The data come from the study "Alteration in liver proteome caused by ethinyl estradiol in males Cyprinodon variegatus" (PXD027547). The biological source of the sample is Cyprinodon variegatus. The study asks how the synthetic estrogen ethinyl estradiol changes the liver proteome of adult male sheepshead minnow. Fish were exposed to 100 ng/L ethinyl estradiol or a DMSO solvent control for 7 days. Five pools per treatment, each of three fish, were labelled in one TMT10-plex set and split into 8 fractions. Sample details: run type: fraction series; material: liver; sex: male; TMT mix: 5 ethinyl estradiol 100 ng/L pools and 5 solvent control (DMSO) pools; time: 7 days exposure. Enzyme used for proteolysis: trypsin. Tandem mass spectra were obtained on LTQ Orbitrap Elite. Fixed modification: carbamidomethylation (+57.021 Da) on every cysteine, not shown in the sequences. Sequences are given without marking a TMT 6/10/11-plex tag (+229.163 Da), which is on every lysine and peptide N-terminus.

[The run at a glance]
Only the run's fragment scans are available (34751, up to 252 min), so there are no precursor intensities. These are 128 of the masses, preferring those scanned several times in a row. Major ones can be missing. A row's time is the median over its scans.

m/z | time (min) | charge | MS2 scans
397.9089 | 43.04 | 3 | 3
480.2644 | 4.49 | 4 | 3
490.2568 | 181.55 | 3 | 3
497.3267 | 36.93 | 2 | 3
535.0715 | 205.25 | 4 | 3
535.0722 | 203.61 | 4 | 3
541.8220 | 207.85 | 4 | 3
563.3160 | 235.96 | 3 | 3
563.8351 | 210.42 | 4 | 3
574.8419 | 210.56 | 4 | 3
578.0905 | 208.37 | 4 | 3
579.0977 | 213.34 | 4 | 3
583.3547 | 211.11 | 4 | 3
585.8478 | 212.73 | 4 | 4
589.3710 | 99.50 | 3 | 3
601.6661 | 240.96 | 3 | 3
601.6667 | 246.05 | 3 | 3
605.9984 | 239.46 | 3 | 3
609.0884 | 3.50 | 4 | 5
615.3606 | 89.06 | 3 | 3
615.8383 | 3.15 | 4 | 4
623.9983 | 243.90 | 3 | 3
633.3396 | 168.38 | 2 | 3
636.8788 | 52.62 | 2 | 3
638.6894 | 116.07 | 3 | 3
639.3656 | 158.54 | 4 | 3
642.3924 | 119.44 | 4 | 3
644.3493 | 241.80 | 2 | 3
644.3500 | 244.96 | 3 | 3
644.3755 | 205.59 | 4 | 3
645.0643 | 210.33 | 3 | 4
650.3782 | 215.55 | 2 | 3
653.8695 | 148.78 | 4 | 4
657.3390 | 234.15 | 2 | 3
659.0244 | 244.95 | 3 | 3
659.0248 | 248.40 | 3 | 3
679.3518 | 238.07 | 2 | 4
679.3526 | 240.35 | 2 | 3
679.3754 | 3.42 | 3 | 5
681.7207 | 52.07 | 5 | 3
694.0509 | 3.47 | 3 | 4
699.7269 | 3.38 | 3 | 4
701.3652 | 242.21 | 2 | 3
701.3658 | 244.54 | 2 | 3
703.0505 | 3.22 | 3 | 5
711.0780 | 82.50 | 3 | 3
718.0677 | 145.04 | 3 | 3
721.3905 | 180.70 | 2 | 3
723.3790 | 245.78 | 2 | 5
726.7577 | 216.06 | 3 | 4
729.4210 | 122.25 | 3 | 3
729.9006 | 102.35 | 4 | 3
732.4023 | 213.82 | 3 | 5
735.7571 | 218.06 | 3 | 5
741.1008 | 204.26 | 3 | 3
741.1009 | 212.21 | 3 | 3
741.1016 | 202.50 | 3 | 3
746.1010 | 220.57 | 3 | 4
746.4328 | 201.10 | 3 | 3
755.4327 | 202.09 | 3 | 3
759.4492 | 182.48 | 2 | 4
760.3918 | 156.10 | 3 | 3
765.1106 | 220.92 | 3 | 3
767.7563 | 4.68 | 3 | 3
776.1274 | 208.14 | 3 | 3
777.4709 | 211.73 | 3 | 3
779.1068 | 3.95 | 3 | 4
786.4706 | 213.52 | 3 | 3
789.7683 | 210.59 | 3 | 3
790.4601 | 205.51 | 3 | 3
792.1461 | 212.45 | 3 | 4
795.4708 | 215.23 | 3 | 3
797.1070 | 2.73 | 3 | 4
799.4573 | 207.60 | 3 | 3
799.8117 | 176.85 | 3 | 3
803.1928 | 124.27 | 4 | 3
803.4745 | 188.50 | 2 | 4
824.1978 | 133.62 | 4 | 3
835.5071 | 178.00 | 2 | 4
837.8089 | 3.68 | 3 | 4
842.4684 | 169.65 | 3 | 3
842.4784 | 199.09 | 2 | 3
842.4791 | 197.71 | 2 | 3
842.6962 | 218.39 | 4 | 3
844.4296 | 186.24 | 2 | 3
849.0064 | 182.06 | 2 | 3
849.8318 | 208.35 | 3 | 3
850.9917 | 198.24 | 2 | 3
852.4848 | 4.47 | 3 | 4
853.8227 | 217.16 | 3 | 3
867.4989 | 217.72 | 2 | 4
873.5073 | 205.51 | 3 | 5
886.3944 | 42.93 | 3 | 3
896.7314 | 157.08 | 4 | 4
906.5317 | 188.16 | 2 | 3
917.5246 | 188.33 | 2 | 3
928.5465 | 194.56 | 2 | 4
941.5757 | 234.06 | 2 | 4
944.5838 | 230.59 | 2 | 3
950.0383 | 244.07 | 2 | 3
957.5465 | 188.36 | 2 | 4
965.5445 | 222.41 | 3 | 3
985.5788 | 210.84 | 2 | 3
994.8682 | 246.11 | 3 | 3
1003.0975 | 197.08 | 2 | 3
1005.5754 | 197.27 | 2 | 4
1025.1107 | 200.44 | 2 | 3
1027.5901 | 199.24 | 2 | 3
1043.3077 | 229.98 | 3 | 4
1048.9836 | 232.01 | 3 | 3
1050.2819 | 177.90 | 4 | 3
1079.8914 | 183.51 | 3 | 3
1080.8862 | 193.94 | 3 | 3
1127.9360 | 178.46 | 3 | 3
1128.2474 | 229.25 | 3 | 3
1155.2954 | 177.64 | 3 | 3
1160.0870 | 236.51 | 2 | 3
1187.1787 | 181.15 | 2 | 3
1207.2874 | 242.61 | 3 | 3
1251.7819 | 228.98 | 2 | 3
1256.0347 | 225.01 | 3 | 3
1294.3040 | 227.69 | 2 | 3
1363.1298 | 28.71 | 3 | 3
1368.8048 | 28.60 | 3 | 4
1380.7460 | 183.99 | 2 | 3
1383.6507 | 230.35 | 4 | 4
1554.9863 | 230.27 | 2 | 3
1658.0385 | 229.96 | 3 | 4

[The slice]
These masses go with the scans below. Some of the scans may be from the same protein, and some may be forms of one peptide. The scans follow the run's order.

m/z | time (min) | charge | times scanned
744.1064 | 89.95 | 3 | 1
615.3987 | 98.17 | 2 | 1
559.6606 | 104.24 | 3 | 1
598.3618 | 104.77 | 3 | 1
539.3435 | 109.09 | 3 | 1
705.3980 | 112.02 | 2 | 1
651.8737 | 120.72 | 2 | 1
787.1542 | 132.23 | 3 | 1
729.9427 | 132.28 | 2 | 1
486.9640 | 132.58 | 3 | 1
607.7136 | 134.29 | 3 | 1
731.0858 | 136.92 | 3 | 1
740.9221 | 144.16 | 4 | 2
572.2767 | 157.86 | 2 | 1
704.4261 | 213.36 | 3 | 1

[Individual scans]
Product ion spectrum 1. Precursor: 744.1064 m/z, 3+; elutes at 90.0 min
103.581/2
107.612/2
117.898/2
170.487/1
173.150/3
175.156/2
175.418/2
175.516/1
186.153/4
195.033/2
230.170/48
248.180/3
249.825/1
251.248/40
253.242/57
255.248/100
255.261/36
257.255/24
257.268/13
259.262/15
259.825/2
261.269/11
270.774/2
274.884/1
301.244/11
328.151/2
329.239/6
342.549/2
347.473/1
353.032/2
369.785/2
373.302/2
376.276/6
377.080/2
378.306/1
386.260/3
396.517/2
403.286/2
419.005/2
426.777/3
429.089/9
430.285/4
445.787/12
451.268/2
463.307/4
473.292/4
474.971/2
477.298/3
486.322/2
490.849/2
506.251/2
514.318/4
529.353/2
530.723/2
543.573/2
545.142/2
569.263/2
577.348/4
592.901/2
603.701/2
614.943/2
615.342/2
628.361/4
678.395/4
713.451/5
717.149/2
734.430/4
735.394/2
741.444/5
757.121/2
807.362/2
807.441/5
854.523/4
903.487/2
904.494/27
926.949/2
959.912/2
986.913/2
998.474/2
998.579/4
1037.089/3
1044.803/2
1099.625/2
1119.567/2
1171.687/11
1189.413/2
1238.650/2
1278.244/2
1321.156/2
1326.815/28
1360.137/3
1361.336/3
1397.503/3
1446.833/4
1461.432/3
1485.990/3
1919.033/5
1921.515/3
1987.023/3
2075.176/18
Interpretation: VGQNLIKDPETNSK
Confidence: 0.99
Close rivals: none found
Source protein: Prostamide/prostaglandin F synthase (A0A3Q2E1X1)
Interpreted peaks:
* 230.170 = tag ion
* 1326.815 = b8
* 904.494 = y6
* 301.244 = a1
* 376.276 = y1
* 329.239 = b1
* 741.444 = b5
* 807.441 = y5
* 713.451 = a5
* 463.307 = y2
* 577.348 = y3
* 628.361 = b4
* 854.523 = b6
* 514.318 = b3
* 678.395 = y4
* 386.260 = b2
* 486.322 = a3

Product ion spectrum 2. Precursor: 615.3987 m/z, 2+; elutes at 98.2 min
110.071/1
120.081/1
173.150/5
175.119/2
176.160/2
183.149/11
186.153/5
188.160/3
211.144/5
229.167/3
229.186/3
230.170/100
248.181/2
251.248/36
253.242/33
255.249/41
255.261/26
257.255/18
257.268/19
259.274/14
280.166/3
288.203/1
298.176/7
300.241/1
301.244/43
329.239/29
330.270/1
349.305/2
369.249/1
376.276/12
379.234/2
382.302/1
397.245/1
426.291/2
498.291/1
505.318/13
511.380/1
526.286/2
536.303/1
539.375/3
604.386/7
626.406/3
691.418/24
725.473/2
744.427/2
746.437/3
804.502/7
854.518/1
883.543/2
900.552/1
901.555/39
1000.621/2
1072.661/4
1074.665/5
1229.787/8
Interpretation: VPSLEVK
Confidence: 0.35
Close rivals: VPSLVEK - 0.25; VPLSEVK - 0.15
Source protein: Calponin-homology (CH) domain-containing protein (A0A3Q2C7M2), if the peptide is right
Interpreted peaks for the leading candidate:
* 230.170 = tag ion
* 301.244 = a1
* 901.555 = y6
* 329.239 = b1
* 376.276 = y1
* 1229.787 = p
* 604.386 = y3
* 298.176 = int. PSL
* 804.502 = y5
* 626.406 = b4
* 280.166 = int. PSL-H2O
* 883.543 = y6-H2O
* 426.291 = b2
* 526.286 = int. PSLEV
* 854.518 = b6

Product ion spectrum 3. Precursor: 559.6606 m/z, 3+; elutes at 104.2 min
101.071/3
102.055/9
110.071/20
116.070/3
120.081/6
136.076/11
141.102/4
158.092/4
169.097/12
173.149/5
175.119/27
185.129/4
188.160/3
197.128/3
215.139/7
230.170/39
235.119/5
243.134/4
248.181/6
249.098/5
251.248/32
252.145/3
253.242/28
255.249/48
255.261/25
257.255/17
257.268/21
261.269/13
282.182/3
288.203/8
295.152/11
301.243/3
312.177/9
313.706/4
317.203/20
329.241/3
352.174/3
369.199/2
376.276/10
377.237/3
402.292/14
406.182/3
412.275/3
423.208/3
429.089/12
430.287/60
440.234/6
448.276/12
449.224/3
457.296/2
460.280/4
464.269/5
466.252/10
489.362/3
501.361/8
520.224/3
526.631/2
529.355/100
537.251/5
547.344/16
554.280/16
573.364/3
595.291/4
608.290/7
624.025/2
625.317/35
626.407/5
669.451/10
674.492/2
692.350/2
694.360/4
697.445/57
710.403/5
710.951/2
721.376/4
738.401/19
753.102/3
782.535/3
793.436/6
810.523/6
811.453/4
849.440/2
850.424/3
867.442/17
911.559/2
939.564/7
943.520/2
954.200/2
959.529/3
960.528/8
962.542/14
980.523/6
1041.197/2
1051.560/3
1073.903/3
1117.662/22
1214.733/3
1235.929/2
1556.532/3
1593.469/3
Interpretation: SIVPALEIANQHR
Confidence: 0.99
Close rivals: none found
Source protein: 60 kDa heat shock protein, mitochondrial (A0A3Q2DP15)
Interpreted peaks:
* 529.355 = b3
* 430.287 = b2
* 697.445 = b5
* 230.170 = tag ion
* 625.317 = y5
* 175.119 = y1
* 110.071 = imm. H
* 317.203 = b1
* 738.401 = y6
* 867.442 = y7
* 554.280 = y4
* 402.292 = a2
* 169.097 = int. PA
* 295.152 = y2-NH3
* 669.451 = a5
* 102.055 = imm. E
* 312.177 = y2
* 501.361 = a3
* 939.564 = b7
* 215.139 = int. LE-CO
* 608.290 = y5-NH3
* 440.234 = y3
* 980.523 = y8
* 810.523 = b6
* 537.251 = y4-NH3
* 626.407 = b4
* 243.134 = int. LE
* 158.092 = y1-NH3
* 141.102 = int. PA-CO
* 721.376 = y6-NH3
* 185.129 = int. AL
* 1051.560 = y9
* 282.182 = int. PAL
* 850.424 = y7-NH3
* 423.208 = y3-NH3
* 412.275 = b2-H2O
* 782.535 = a6
* 101.071 = imm. Q
* 197.128 = int. VP
* 849.440 = y7-H2O

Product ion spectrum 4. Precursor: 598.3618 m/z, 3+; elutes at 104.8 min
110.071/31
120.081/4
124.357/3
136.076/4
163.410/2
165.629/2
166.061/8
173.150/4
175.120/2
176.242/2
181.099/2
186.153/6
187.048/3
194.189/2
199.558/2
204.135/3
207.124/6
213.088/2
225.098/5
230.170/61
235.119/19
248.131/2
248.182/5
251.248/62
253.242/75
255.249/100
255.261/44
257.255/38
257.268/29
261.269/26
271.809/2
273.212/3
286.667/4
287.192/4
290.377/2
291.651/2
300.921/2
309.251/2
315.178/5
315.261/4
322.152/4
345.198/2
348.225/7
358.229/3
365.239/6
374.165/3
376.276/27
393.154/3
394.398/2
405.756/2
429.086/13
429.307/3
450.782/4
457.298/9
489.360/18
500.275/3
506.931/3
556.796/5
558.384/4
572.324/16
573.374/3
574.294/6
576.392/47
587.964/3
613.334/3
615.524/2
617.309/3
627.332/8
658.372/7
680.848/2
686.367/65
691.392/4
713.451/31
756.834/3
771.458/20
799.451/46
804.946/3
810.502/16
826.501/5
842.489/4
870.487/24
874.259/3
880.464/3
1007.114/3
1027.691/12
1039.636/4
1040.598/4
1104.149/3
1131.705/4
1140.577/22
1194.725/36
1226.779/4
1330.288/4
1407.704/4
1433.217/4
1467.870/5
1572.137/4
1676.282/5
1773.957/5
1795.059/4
Interpretation: GAVDGGLAIPHSLK
Confidence: 0.99
Close rivals: none found
Source protein: a variant or close relative of Ribosomal protein L5 (A0A3Q2CW97)
Interpreted peaks:
* 686.367 = b6
* 230.170 = tag ion
* 576.392 = y3
* 799.451 = b7
* 713.451 = y4
* 110.071 = imm. H
* 376.276 = y1
* 870.487 = b8
* 771.458 = a7
* 489.360 = y2
* 572.324 = b4
* 810.502 = y5
* 457.298 = b3
* 348.225 = y4-H2O^2
* 658.372 = a6
* 322.152 = int. PHS
* 287.192 = b1
* 842.489 = a8
* 558.384 = y3-H2O
* 429.307 = a3
* 358.229 = b2
* 405.756 = y5^2

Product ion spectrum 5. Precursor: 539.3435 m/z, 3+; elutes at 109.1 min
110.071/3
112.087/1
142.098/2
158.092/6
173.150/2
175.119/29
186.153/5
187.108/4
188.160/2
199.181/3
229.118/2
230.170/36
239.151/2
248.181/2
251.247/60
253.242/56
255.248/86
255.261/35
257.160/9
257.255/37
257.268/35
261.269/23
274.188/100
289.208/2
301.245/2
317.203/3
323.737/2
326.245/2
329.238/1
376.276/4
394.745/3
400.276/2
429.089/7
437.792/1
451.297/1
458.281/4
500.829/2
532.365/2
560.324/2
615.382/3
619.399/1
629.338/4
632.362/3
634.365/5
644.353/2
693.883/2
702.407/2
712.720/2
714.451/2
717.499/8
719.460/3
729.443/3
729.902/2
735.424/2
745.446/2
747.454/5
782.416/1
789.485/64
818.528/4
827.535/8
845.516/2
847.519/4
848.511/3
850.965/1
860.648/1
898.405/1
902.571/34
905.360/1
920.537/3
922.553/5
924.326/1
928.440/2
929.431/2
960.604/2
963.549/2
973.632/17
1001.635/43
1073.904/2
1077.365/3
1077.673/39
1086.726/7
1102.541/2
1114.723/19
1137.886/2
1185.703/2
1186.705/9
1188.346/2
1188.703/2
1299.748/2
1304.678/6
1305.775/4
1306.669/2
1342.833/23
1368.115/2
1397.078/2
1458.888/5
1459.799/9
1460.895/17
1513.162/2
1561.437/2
Interpretation: SKDLVLIDVR
Confidence: 0.99
Close rivals: none found
Source protein: Thiosulfate sulfurtransferase like domain containing 1 (A0A3Q2E2L6)
Interpreted peaks:
* 274.188 = y2
* 789.485 = b3
* 1001.635 = b5
* 230.170 = tag ion
* 902.571 = b4
* 175.119 = y1
* 1342.833 = b8
* 1114.723 = b6
* 257.160 = y2-NH3
* 827.535 = y7
* 1086.726 = a6
* 158.092 = y1-NH3
* 317.203 = b1
* 615.382 = y5
* 714.451 = y6
* 326.245 = int. LVL
* 289.208 = a1
* 112.087 = imm. R-NH3

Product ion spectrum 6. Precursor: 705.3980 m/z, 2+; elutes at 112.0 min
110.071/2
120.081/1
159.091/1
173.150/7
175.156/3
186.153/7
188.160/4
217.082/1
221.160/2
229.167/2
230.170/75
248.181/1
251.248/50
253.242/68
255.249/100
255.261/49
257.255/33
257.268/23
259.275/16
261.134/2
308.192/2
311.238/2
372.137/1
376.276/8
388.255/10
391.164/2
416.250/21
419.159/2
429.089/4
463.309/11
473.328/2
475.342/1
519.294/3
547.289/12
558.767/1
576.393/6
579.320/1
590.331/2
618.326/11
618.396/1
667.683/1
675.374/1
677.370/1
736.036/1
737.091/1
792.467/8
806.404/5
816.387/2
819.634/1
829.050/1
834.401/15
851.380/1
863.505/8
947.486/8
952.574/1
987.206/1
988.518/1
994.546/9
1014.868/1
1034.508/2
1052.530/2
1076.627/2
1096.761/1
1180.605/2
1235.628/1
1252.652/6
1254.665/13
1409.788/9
Interpretation: WMASEISK
Confidence: 0.99
Close rivals: none found
Source protein: Prostamide/prostaglandin F synthase (A0A3Q2E1X1)
Interpreted peaks:
* 230.170 = tag ion
* 416.250 = b1
* 834.401 = b5
* 547.289 = b2
* 463.309 = y2
* 618.326 = b3
* 388.255 = a1
* 1409.788 = p
* 994.546 = y7
* 376.276 = y1
* 863.505 = y6
* 792.467 = y5
* 947.486 = b6
* 576.393 = y3
* 806.404 = a5
* 519.294 = a2
* 1034.508 = b7
* 590.331 = a3
* 816.387 = b5-H2O
* 419.159 = int. MASE
* 159.091 = imm. W

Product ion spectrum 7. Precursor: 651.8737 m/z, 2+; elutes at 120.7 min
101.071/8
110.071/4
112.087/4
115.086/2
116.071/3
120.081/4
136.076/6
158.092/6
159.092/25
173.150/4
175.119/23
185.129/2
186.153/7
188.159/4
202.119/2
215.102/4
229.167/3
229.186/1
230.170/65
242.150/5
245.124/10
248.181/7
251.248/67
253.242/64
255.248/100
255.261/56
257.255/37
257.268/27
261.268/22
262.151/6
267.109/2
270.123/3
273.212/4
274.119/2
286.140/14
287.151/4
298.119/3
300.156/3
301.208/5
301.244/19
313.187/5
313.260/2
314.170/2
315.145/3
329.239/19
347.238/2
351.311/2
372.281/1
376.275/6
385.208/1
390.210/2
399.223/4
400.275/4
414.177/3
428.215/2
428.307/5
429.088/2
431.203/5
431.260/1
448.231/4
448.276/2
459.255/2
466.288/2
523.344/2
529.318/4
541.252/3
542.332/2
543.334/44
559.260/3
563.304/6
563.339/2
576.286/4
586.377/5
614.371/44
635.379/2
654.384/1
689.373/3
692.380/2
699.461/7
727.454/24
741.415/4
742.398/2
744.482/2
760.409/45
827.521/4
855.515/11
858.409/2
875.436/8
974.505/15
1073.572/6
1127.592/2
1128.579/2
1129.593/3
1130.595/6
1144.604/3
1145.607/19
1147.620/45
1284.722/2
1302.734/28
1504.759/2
Interpretation: VVDALQWSR
Confidence: 0.99
Close rivals: none found
Source protein: Serine hydrolase like (A0A3Q2CVM1)
Interpreted peaks:
* 230.170 = tag ion
* 760.409 = y6
* 614.371 = b4
* 543.334 = b3
* 1302.734 = p
* 159.092 = imm. W
* 727.454 = b5
* 175.119 = y1
* 329.239 = b1
* 301.244 = a1
* 974.505 = y8
* 286.140 = int. VDA
* 855.515 = b6
* 245.124 = y2-NH3
* 875.436 = y7
* 101.071 = imm. Q
* 699.461 = a5
* 158.092 = y1-NH3
* 262.151 = y2
* 431.203 = y3-NH3
* 428.307 = b2
* 586.377 = a4
* 313.187 = int. ALQ
* 448.231 = y3
* 827.521 = a6
* 399.223 = int. VDAL
* 576.286 = y4
* 112.087 = imm. R-NH3
* 559.260 = y4-NH3
* 300.156 = int. DAL
* 689.373 = y5
* 742.398 = y6-H2O
* 428.215 = int. DALQ
* 858.409 = y7-NH3

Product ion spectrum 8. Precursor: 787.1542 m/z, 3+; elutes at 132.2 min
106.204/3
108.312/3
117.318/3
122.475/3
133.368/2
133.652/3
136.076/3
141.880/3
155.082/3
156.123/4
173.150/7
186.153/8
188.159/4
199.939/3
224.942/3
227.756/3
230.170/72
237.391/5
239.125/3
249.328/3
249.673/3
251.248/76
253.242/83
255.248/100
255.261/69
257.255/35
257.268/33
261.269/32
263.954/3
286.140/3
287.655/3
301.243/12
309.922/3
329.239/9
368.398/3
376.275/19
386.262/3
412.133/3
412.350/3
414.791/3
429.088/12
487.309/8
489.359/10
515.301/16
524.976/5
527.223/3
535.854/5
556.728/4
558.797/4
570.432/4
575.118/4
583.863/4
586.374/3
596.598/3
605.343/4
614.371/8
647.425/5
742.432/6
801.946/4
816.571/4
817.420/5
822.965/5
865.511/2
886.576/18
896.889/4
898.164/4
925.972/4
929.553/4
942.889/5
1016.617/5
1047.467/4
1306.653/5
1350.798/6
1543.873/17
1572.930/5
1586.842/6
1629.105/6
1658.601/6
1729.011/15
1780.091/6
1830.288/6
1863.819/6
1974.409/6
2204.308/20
Interpretation: VGEVQITKDDTLLLK
Confidence: 0.90
Close rivals: none found
Source protein: 60 kDa heat shock protein, mitochondrial (A0A3Q2DP15)
Interpreted peaks:
* 230.170 = tag ion
* 376.275 = y1
* 1543.873 = b10
* 515.301 = b3
* 301.243 = a1
* 489.359 = y2
* 329.239 = b1
* 487.309 = a3
* 614.371 = b4
* 742.432 = b5
* 822.965 = b11^2
* 816.571 = y5
* 586.374 = a4
* 386.262 = b2

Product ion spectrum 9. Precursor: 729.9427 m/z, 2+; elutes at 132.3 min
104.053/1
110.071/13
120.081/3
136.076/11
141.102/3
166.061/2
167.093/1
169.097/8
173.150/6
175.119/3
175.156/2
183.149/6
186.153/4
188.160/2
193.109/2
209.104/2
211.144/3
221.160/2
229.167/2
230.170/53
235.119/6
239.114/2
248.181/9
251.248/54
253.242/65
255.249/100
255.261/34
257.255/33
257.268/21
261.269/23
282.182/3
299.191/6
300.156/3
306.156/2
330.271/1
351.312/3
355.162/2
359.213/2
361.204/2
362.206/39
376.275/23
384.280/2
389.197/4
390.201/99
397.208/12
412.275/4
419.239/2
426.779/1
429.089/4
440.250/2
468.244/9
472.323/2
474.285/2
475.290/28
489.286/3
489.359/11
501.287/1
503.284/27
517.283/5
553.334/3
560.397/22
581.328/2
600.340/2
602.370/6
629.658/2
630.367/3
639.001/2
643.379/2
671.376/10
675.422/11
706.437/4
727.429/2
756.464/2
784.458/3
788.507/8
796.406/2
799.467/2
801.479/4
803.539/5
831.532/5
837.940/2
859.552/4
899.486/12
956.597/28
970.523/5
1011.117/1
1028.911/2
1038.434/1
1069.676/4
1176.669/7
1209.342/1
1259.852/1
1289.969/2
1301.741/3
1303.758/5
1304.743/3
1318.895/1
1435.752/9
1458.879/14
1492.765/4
Interpretation: CIPALDALK
Confidence: 0.99
Close rivals: none found
Source protein: 60 kDa heat shock protein, mitochondrial (A0A3Q2DP15)
Interpreted peaks:
* 390.201 = b1
* 230.170 = tag ion
* 362.206 = a1
* 475.290 = a2
* 956.597 = y7
* 503.284 = b2
* 376.275 = y1
* 560.397 = y3
* 1458.879 = p
* 397.208 = int. PALD
* 899.486 = b6
* 489.359 = y2
* 675.422 = y4
* 671.376 = b4
* 468.244 = int. PALDA
* 788.507 = y5
* 970.523 = b7
* 1069.676 = y8
* 859.552 = y6
* 784.458 = b5
* 300.156 = int. ALD
* 282.182 = int. IPA
* 643.379 = a4
* 581.328 = int. PALDAL
* 756.464 = a5
* 600.340 = b3

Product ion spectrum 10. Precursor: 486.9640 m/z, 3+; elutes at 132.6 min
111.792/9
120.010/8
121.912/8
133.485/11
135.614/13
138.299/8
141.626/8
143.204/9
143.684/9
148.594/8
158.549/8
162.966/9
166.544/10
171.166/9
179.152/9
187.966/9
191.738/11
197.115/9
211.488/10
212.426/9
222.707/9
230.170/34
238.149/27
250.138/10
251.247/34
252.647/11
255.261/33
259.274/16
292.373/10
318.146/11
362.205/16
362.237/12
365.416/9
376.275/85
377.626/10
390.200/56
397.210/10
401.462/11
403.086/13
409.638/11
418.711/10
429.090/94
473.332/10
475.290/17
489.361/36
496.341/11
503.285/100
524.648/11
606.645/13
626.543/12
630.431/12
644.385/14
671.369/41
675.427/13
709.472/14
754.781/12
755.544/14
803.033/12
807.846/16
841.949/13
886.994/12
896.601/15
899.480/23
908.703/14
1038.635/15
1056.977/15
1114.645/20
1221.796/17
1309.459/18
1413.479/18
Same neutral mass as scan 9, at another charge and at about the same time. Recurring here: scan 9's b1, b2, b4, b6, y1, y2 and y4.
Interpretation: CIPALDALK
Confidence: 0.99
Close rivals: none found
Source protein: 60 kDa heat shock protein, mitochondrial (A0A3Q2DP15)
Interpreted peaks:
* 503.285 = b2
* 376.275 = y1
* 390.200 = b1
* 671.369 = b4
* 489.361 = y2
* 230.170 = tag ion
* 899.480 = b6
* 475.290 = a2
* 362.205 = a1
* 675.427 = y4
* 397.210 = int. PALD

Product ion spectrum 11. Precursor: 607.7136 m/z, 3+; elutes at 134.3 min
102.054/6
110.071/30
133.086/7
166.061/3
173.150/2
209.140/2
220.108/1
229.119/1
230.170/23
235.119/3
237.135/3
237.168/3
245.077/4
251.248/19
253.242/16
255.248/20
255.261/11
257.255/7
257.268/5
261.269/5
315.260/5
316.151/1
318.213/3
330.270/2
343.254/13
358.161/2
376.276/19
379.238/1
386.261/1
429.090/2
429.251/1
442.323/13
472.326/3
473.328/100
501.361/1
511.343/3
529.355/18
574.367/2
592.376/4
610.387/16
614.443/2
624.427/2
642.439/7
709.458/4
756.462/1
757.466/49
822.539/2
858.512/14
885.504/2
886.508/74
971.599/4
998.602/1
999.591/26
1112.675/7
Interpretation: IVSIDEIIVHPK
Confidence: 0.99
Close rivals: none found
Source protein: Prothrombin (A0A3Q2CDX6)
Interpreted peaks:
* 473.328 = y2
* 886.508 = b6
* 757.466 = b5
* 110.071 = imm. H
* 999.591 = b7
* 230.170 = tag ion
* 376.276 = y1
* 529.355 = b3
* 610.387 = y3
* 858.512 = a6
* 343.254 = b1
* 442.323 = b2
* 642.439 = b4
* 1112.675 = b8
* 102.054 = imm. E
* 315.260 = a1
* 709.458 = y4
* 971.599 = a7
* 245.077 = int. DE
* 592.376 = y3-H2O
* 235.119 = int. HP
* 511.343 = b3-H2O
* 237.135 = int. VH
* 237.168 = y2^2
* 209.140 = int. VH-CO
* 614.443 = a4
* 624.427 = b4-H2O
* 822.539 = y5
* 358.161 = int. IDE
* 316.151 = int. SID
* 501.361 = a3
* 229.119 = int. ID

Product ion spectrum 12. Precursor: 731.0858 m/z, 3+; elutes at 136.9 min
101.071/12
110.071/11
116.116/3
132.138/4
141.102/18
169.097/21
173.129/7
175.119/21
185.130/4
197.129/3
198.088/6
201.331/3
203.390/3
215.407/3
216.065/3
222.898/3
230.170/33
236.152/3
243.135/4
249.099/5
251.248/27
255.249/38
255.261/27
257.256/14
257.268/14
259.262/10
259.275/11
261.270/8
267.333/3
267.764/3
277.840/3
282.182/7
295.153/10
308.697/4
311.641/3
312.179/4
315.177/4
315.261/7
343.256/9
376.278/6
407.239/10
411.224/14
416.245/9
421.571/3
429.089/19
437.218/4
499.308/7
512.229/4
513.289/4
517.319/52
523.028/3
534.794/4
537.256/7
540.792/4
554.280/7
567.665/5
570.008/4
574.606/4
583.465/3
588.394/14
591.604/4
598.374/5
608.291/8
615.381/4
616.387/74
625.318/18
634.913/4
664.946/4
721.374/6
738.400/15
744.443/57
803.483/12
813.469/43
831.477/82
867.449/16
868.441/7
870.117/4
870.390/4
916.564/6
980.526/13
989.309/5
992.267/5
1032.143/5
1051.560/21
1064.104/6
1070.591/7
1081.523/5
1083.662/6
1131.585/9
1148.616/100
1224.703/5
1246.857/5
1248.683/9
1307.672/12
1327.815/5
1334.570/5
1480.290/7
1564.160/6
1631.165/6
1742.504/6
Relative to scan 3, this peptide measures about 514.28 Da heavier. Shared peaks include that scan's y1, y2, y4, y5, y6, y7, y8 and y9. Moved by the same mass: that scan's b1 to 831.477 (b6 here).
Interpretation: ISSVQSIVPALEIANQHR
Confidence: 0.99
Close rivals: none found
Source protein: 60 kDa heat shock protein, mitochondrial (A0A3Q2DP15)
Interpreted peaks:
* 1148.616 = y10
* 831.477 = b6
* 616.387 = b4
* 744.443 = b5
* 517.319 = b3
* 813.469 = b6-H2O
* 230.170 = tag ion
* 1051.560 = y9
* 169.097 = int. PA
* 175.119 = y1
* 141.102 = int. PA-CO
* 625.318 = y5
* 867.449 = y7
* 738.400 = y6
* 588.394 = a4
* 411.224 = int. PALE
* 980.526 = y8
* 803.483 = a6
* 101.071 = imm. Q
* 110.071 = imm. H
* 295.153 = y2-NH3
* 1131.585 = y10-NH3
* 343.256 = b1
* 608.291 = y5-NH3
* 315.261 = a1
* 537.256 = y4-NH3
* 282.182 = int. PAL
* 554.280 = y4
* 499.308 = b3-H2O
* 721.374 = y6-NH3
* 598.374 = b4-H2O
* 243.135 = int. LE
* 185.130 = int. AL
* 312.179 = y2
* 197.129 = int. VP

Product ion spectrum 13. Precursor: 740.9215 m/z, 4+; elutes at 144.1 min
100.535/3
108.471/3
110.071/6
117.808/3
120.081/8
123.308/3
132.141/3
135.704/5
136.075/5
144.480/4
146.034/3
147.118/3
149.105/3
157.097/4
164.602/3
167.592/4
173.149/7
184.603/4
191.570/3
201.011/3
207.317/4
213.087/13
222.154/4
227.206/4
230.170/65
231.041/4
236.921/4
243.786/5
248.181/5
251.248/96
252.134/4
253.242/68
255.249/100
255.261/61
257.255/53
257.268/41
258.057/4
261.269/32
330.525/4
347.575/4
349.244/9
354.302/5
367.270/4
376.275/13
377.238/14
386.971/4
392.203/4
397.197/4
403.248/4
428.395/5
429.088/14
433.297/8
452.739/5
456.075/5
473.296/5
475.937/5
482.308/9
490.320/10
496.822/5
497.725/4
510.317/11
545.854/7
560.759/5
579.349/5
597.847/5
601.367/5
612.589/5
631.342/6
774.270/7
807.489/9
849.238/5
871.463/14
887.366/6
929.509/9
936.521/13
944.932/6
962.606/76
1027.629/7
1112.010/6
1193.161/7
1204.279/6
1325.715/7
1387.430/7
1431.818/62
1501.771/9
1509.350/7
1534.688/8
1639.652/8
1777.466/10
Interpretation: FIKN(+0.98)GVTPDMIEEMYKK
Confidence: 0.99
Close rivals: none found
Source protein: Ribosomal protein L5 (A0A3Q2CW97)
Interpreted peaks:
* 962.606 = b4
* 230.170 = tag ion
* 1431.818 = b9
* 871.463 = y10^2
* 377.238 = b1
* 376.275 = y1
* 510.317 = b5^2
* 490.320 = b2
* 349.244 = a1
* 120.081 = imm. F
* 1027.629 = y4
* 136.075 = imm. Y
* 601.367 = b7-H2O^2
* 473.296 = b4-NH3^2
* 367.270 = y2^2

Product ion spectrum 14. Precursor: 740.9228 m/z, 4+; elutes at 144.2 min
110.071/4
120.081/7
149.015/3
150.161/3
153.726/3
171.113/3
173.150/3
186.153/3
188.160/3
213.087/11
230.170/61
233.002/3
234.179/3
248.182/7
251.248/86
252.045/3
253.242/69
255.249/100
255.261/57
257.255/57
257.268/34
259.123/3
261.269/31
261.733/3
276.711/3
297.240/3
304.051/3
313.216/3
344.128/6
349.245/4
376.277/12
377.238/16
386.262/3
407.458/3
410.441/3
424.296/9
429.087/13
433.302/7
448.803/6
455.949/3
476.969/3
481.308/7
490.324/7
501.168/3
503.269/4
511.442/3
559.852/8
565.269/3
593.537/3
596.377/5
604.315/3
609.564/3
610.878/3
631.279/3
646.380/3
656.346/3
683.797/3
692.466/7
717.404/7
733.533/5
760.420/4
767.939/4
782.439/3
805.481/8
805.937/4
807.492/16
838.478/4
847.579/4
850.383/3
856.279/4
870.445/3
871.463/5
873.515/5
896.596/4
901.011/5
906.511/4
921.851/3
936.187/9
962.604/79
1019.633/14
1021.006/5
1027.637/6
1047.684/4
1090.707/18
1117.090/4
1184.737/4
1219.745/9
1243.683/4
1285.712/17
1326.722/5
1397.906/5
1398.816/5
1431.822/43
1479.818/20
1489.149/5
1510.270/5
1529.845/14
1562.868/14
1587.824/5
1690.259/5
Same precursor as scan 13 and at about the same time. Recurring here: that scan's b1, b2, b4, b9, y1, y4 and y10^2.
Interpretation: FIKN(+0.98)GVTPDMIEEMYKK
Confidence: 0.98
Close rivals: none found
Source protein: Ribosomal protein L5 (A0A3Q2CW97)
Interpreted peaks:
* 962.604 = b4
* 230.170 = tag ion
* 1431.822 = b9
* 1285.712 = y6
* 377.238 = b1
* 1562.868 = b10
* 1019.633 = b5
* 1529.845 = y8
* 376.277 = y1
* 1219.745 = b7
* 424.296 = b3^2
* 559.852 = b6^2
* 120.081 = imm. F
* 490.324 = b2
* 1027.637 = y4
* 344.128 = int. PDM
* 448.803 = y3^2
* 1398.816 = y7
* 871.463 = y10^2
* 733.533 = y2
* 847.579 = b3
* 349.245 = a1
* 896.596 = y3
* 838.478 = b11^2

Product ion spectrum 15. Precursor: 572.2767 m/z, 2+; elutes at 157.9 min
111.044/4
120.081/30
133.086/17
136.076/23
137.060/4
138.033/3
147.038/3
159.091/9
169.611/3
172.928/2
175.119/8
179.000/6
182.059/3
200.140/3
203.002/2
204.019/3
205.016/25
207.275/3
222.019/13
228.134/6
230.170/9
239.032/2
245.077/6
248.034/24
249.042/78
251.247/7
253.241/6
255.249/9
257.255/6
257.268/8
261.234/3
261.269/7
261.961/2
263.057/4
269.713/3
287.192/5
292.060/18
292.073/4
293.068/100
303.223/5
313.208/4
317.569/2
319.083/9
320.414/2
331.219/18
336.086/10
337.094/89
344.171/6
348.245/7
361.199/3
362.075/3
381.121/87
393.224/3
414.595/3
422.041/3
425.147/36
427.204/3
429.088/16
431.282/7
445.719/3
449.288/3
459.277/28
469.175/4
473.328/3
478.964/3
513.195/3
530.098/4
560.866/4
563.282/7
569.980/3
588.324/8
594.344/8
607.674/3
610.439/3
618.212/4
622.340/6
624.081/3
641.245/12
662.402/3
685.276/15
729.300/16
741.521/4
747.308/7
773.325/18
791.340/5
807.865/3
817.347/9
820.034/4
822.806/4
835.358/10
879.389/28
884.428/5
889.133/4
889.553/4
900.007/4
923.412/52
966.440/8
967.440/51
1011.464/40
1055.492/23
Interpretation: unknown

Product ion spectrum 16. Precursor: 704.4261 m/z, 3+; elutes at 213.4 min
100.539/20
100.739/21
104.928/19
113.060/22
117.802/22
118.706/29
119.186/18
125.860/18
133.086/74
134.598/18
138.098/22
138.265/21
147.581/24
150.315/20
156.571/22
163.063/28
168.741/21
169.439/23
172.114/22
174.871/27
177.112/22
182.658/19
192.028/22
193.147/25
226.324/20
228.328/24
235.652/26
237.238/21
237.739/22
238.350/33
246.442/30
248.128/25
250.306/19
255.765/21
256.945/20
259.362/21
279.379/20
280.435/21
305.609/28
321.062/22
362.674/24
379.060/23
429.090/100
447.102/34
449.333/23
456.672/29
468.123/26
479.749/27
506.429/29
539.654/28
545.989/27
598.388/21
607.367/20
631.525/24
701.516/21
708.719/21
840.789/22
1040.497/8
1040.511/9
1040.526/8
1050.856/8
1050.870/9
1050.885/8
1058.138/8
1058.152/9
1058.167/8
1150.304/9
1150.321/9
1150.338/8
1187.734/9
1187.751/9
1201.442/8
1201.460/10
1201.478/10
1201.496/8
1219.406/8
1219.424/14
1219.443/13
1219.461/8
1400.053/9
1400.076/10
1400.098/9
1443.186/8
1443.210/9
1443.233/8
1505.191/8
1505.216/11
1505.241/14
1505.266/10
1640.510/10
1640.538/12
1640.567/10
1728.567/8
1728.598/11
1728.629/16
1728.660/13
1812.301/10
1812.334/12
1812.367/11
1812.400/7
Interpretation: no reliable match

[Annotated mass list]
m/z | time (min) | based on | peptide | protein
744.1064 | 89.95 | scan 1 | VGQNLIKDPETNSK | Prostamide/prostaglandin F synthase (A0A3Q2E1X1)
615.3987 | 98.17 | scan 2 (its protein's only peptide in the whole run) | VPSLEVK (only a guess) | Calponin-homology (CH) domain-containing protein (A0A3Q2C7M2), if the peptide is right (rests on one peptide)
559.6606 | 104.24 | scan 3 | SIVPALEIANQHR | 60 kDa heat shock protein, mitochondrial (A0A3Q2DP15)
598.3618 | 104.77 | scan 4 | GAVDGGLAIPHSLK | a variant or close relative of Ribosomal protein L5 (A0A3Q2CW97)
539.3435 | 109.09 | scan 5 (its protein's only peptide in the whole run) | SKDLVLIDVR | Thiosulfate sulfurtransferase like domain containing 1 (A0A3Q2E2L6) (rests on one peptide)
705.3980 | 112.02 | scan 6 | WMASEISK | Prostamide/prostaglandin F synthase (A0A3Q2E1X1)
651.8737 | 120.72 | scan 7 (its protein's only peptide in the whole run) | VVDALQWSR | Serine hydrolase like (A0A3Q2CVM1) (rests on one peptide)
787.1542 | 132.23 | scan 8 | VGEVQITKDDTLLLK | 60 kDa heat shock protein, mitochondrial (A0A3Q2DP15)
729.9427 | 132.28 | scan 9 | CIPALDALK | 60 kDa heat shock protein, mitochondrial (A0A3Q2DP15)
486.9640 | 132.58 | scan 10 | CIPALDALK | 60 kDa heat shock protein, mitochondrial (A0A3Q2DP15)
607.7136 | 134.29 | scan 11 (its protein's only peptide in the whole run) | IVSIDEIIVHPK | Prothrombin (A0A3Q2CDX6) (rests on one peptide)
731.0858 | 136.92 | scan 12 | ISSVQSIVPALEIANQHR | 60 kDa heat shock protein, mitochondrial (A0A3Q2DP15)
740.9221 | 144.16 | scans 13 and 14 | FIKN(+0.98)GVTPDMIEEMYKK | Ribosomal protein L5 (A0A3Q2CW97)
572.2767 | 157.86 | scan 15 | unknown | -
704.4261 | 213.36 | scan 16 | unknown | -

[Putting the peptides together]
- Scans 1 and 6: 2 peptides of Prostamide/prostaglandin F synthase (A0A3Q2E1X1). These scans cover residues 9-22 and 49-56 of its 201 residues.
- Scans 3, 8, 9, 10 and 12: 4 peptides of 60 kDa heat shock protein, mitochondrial (A0A3Q2DP15). These scans cover residues 251-268, 345-359 and 447-455 of its 575 residues.
- Scans 4, 13 and 14: 2 peptides of Ribosomal protein L5 (A0A3Q2CW97) or of its close relatives.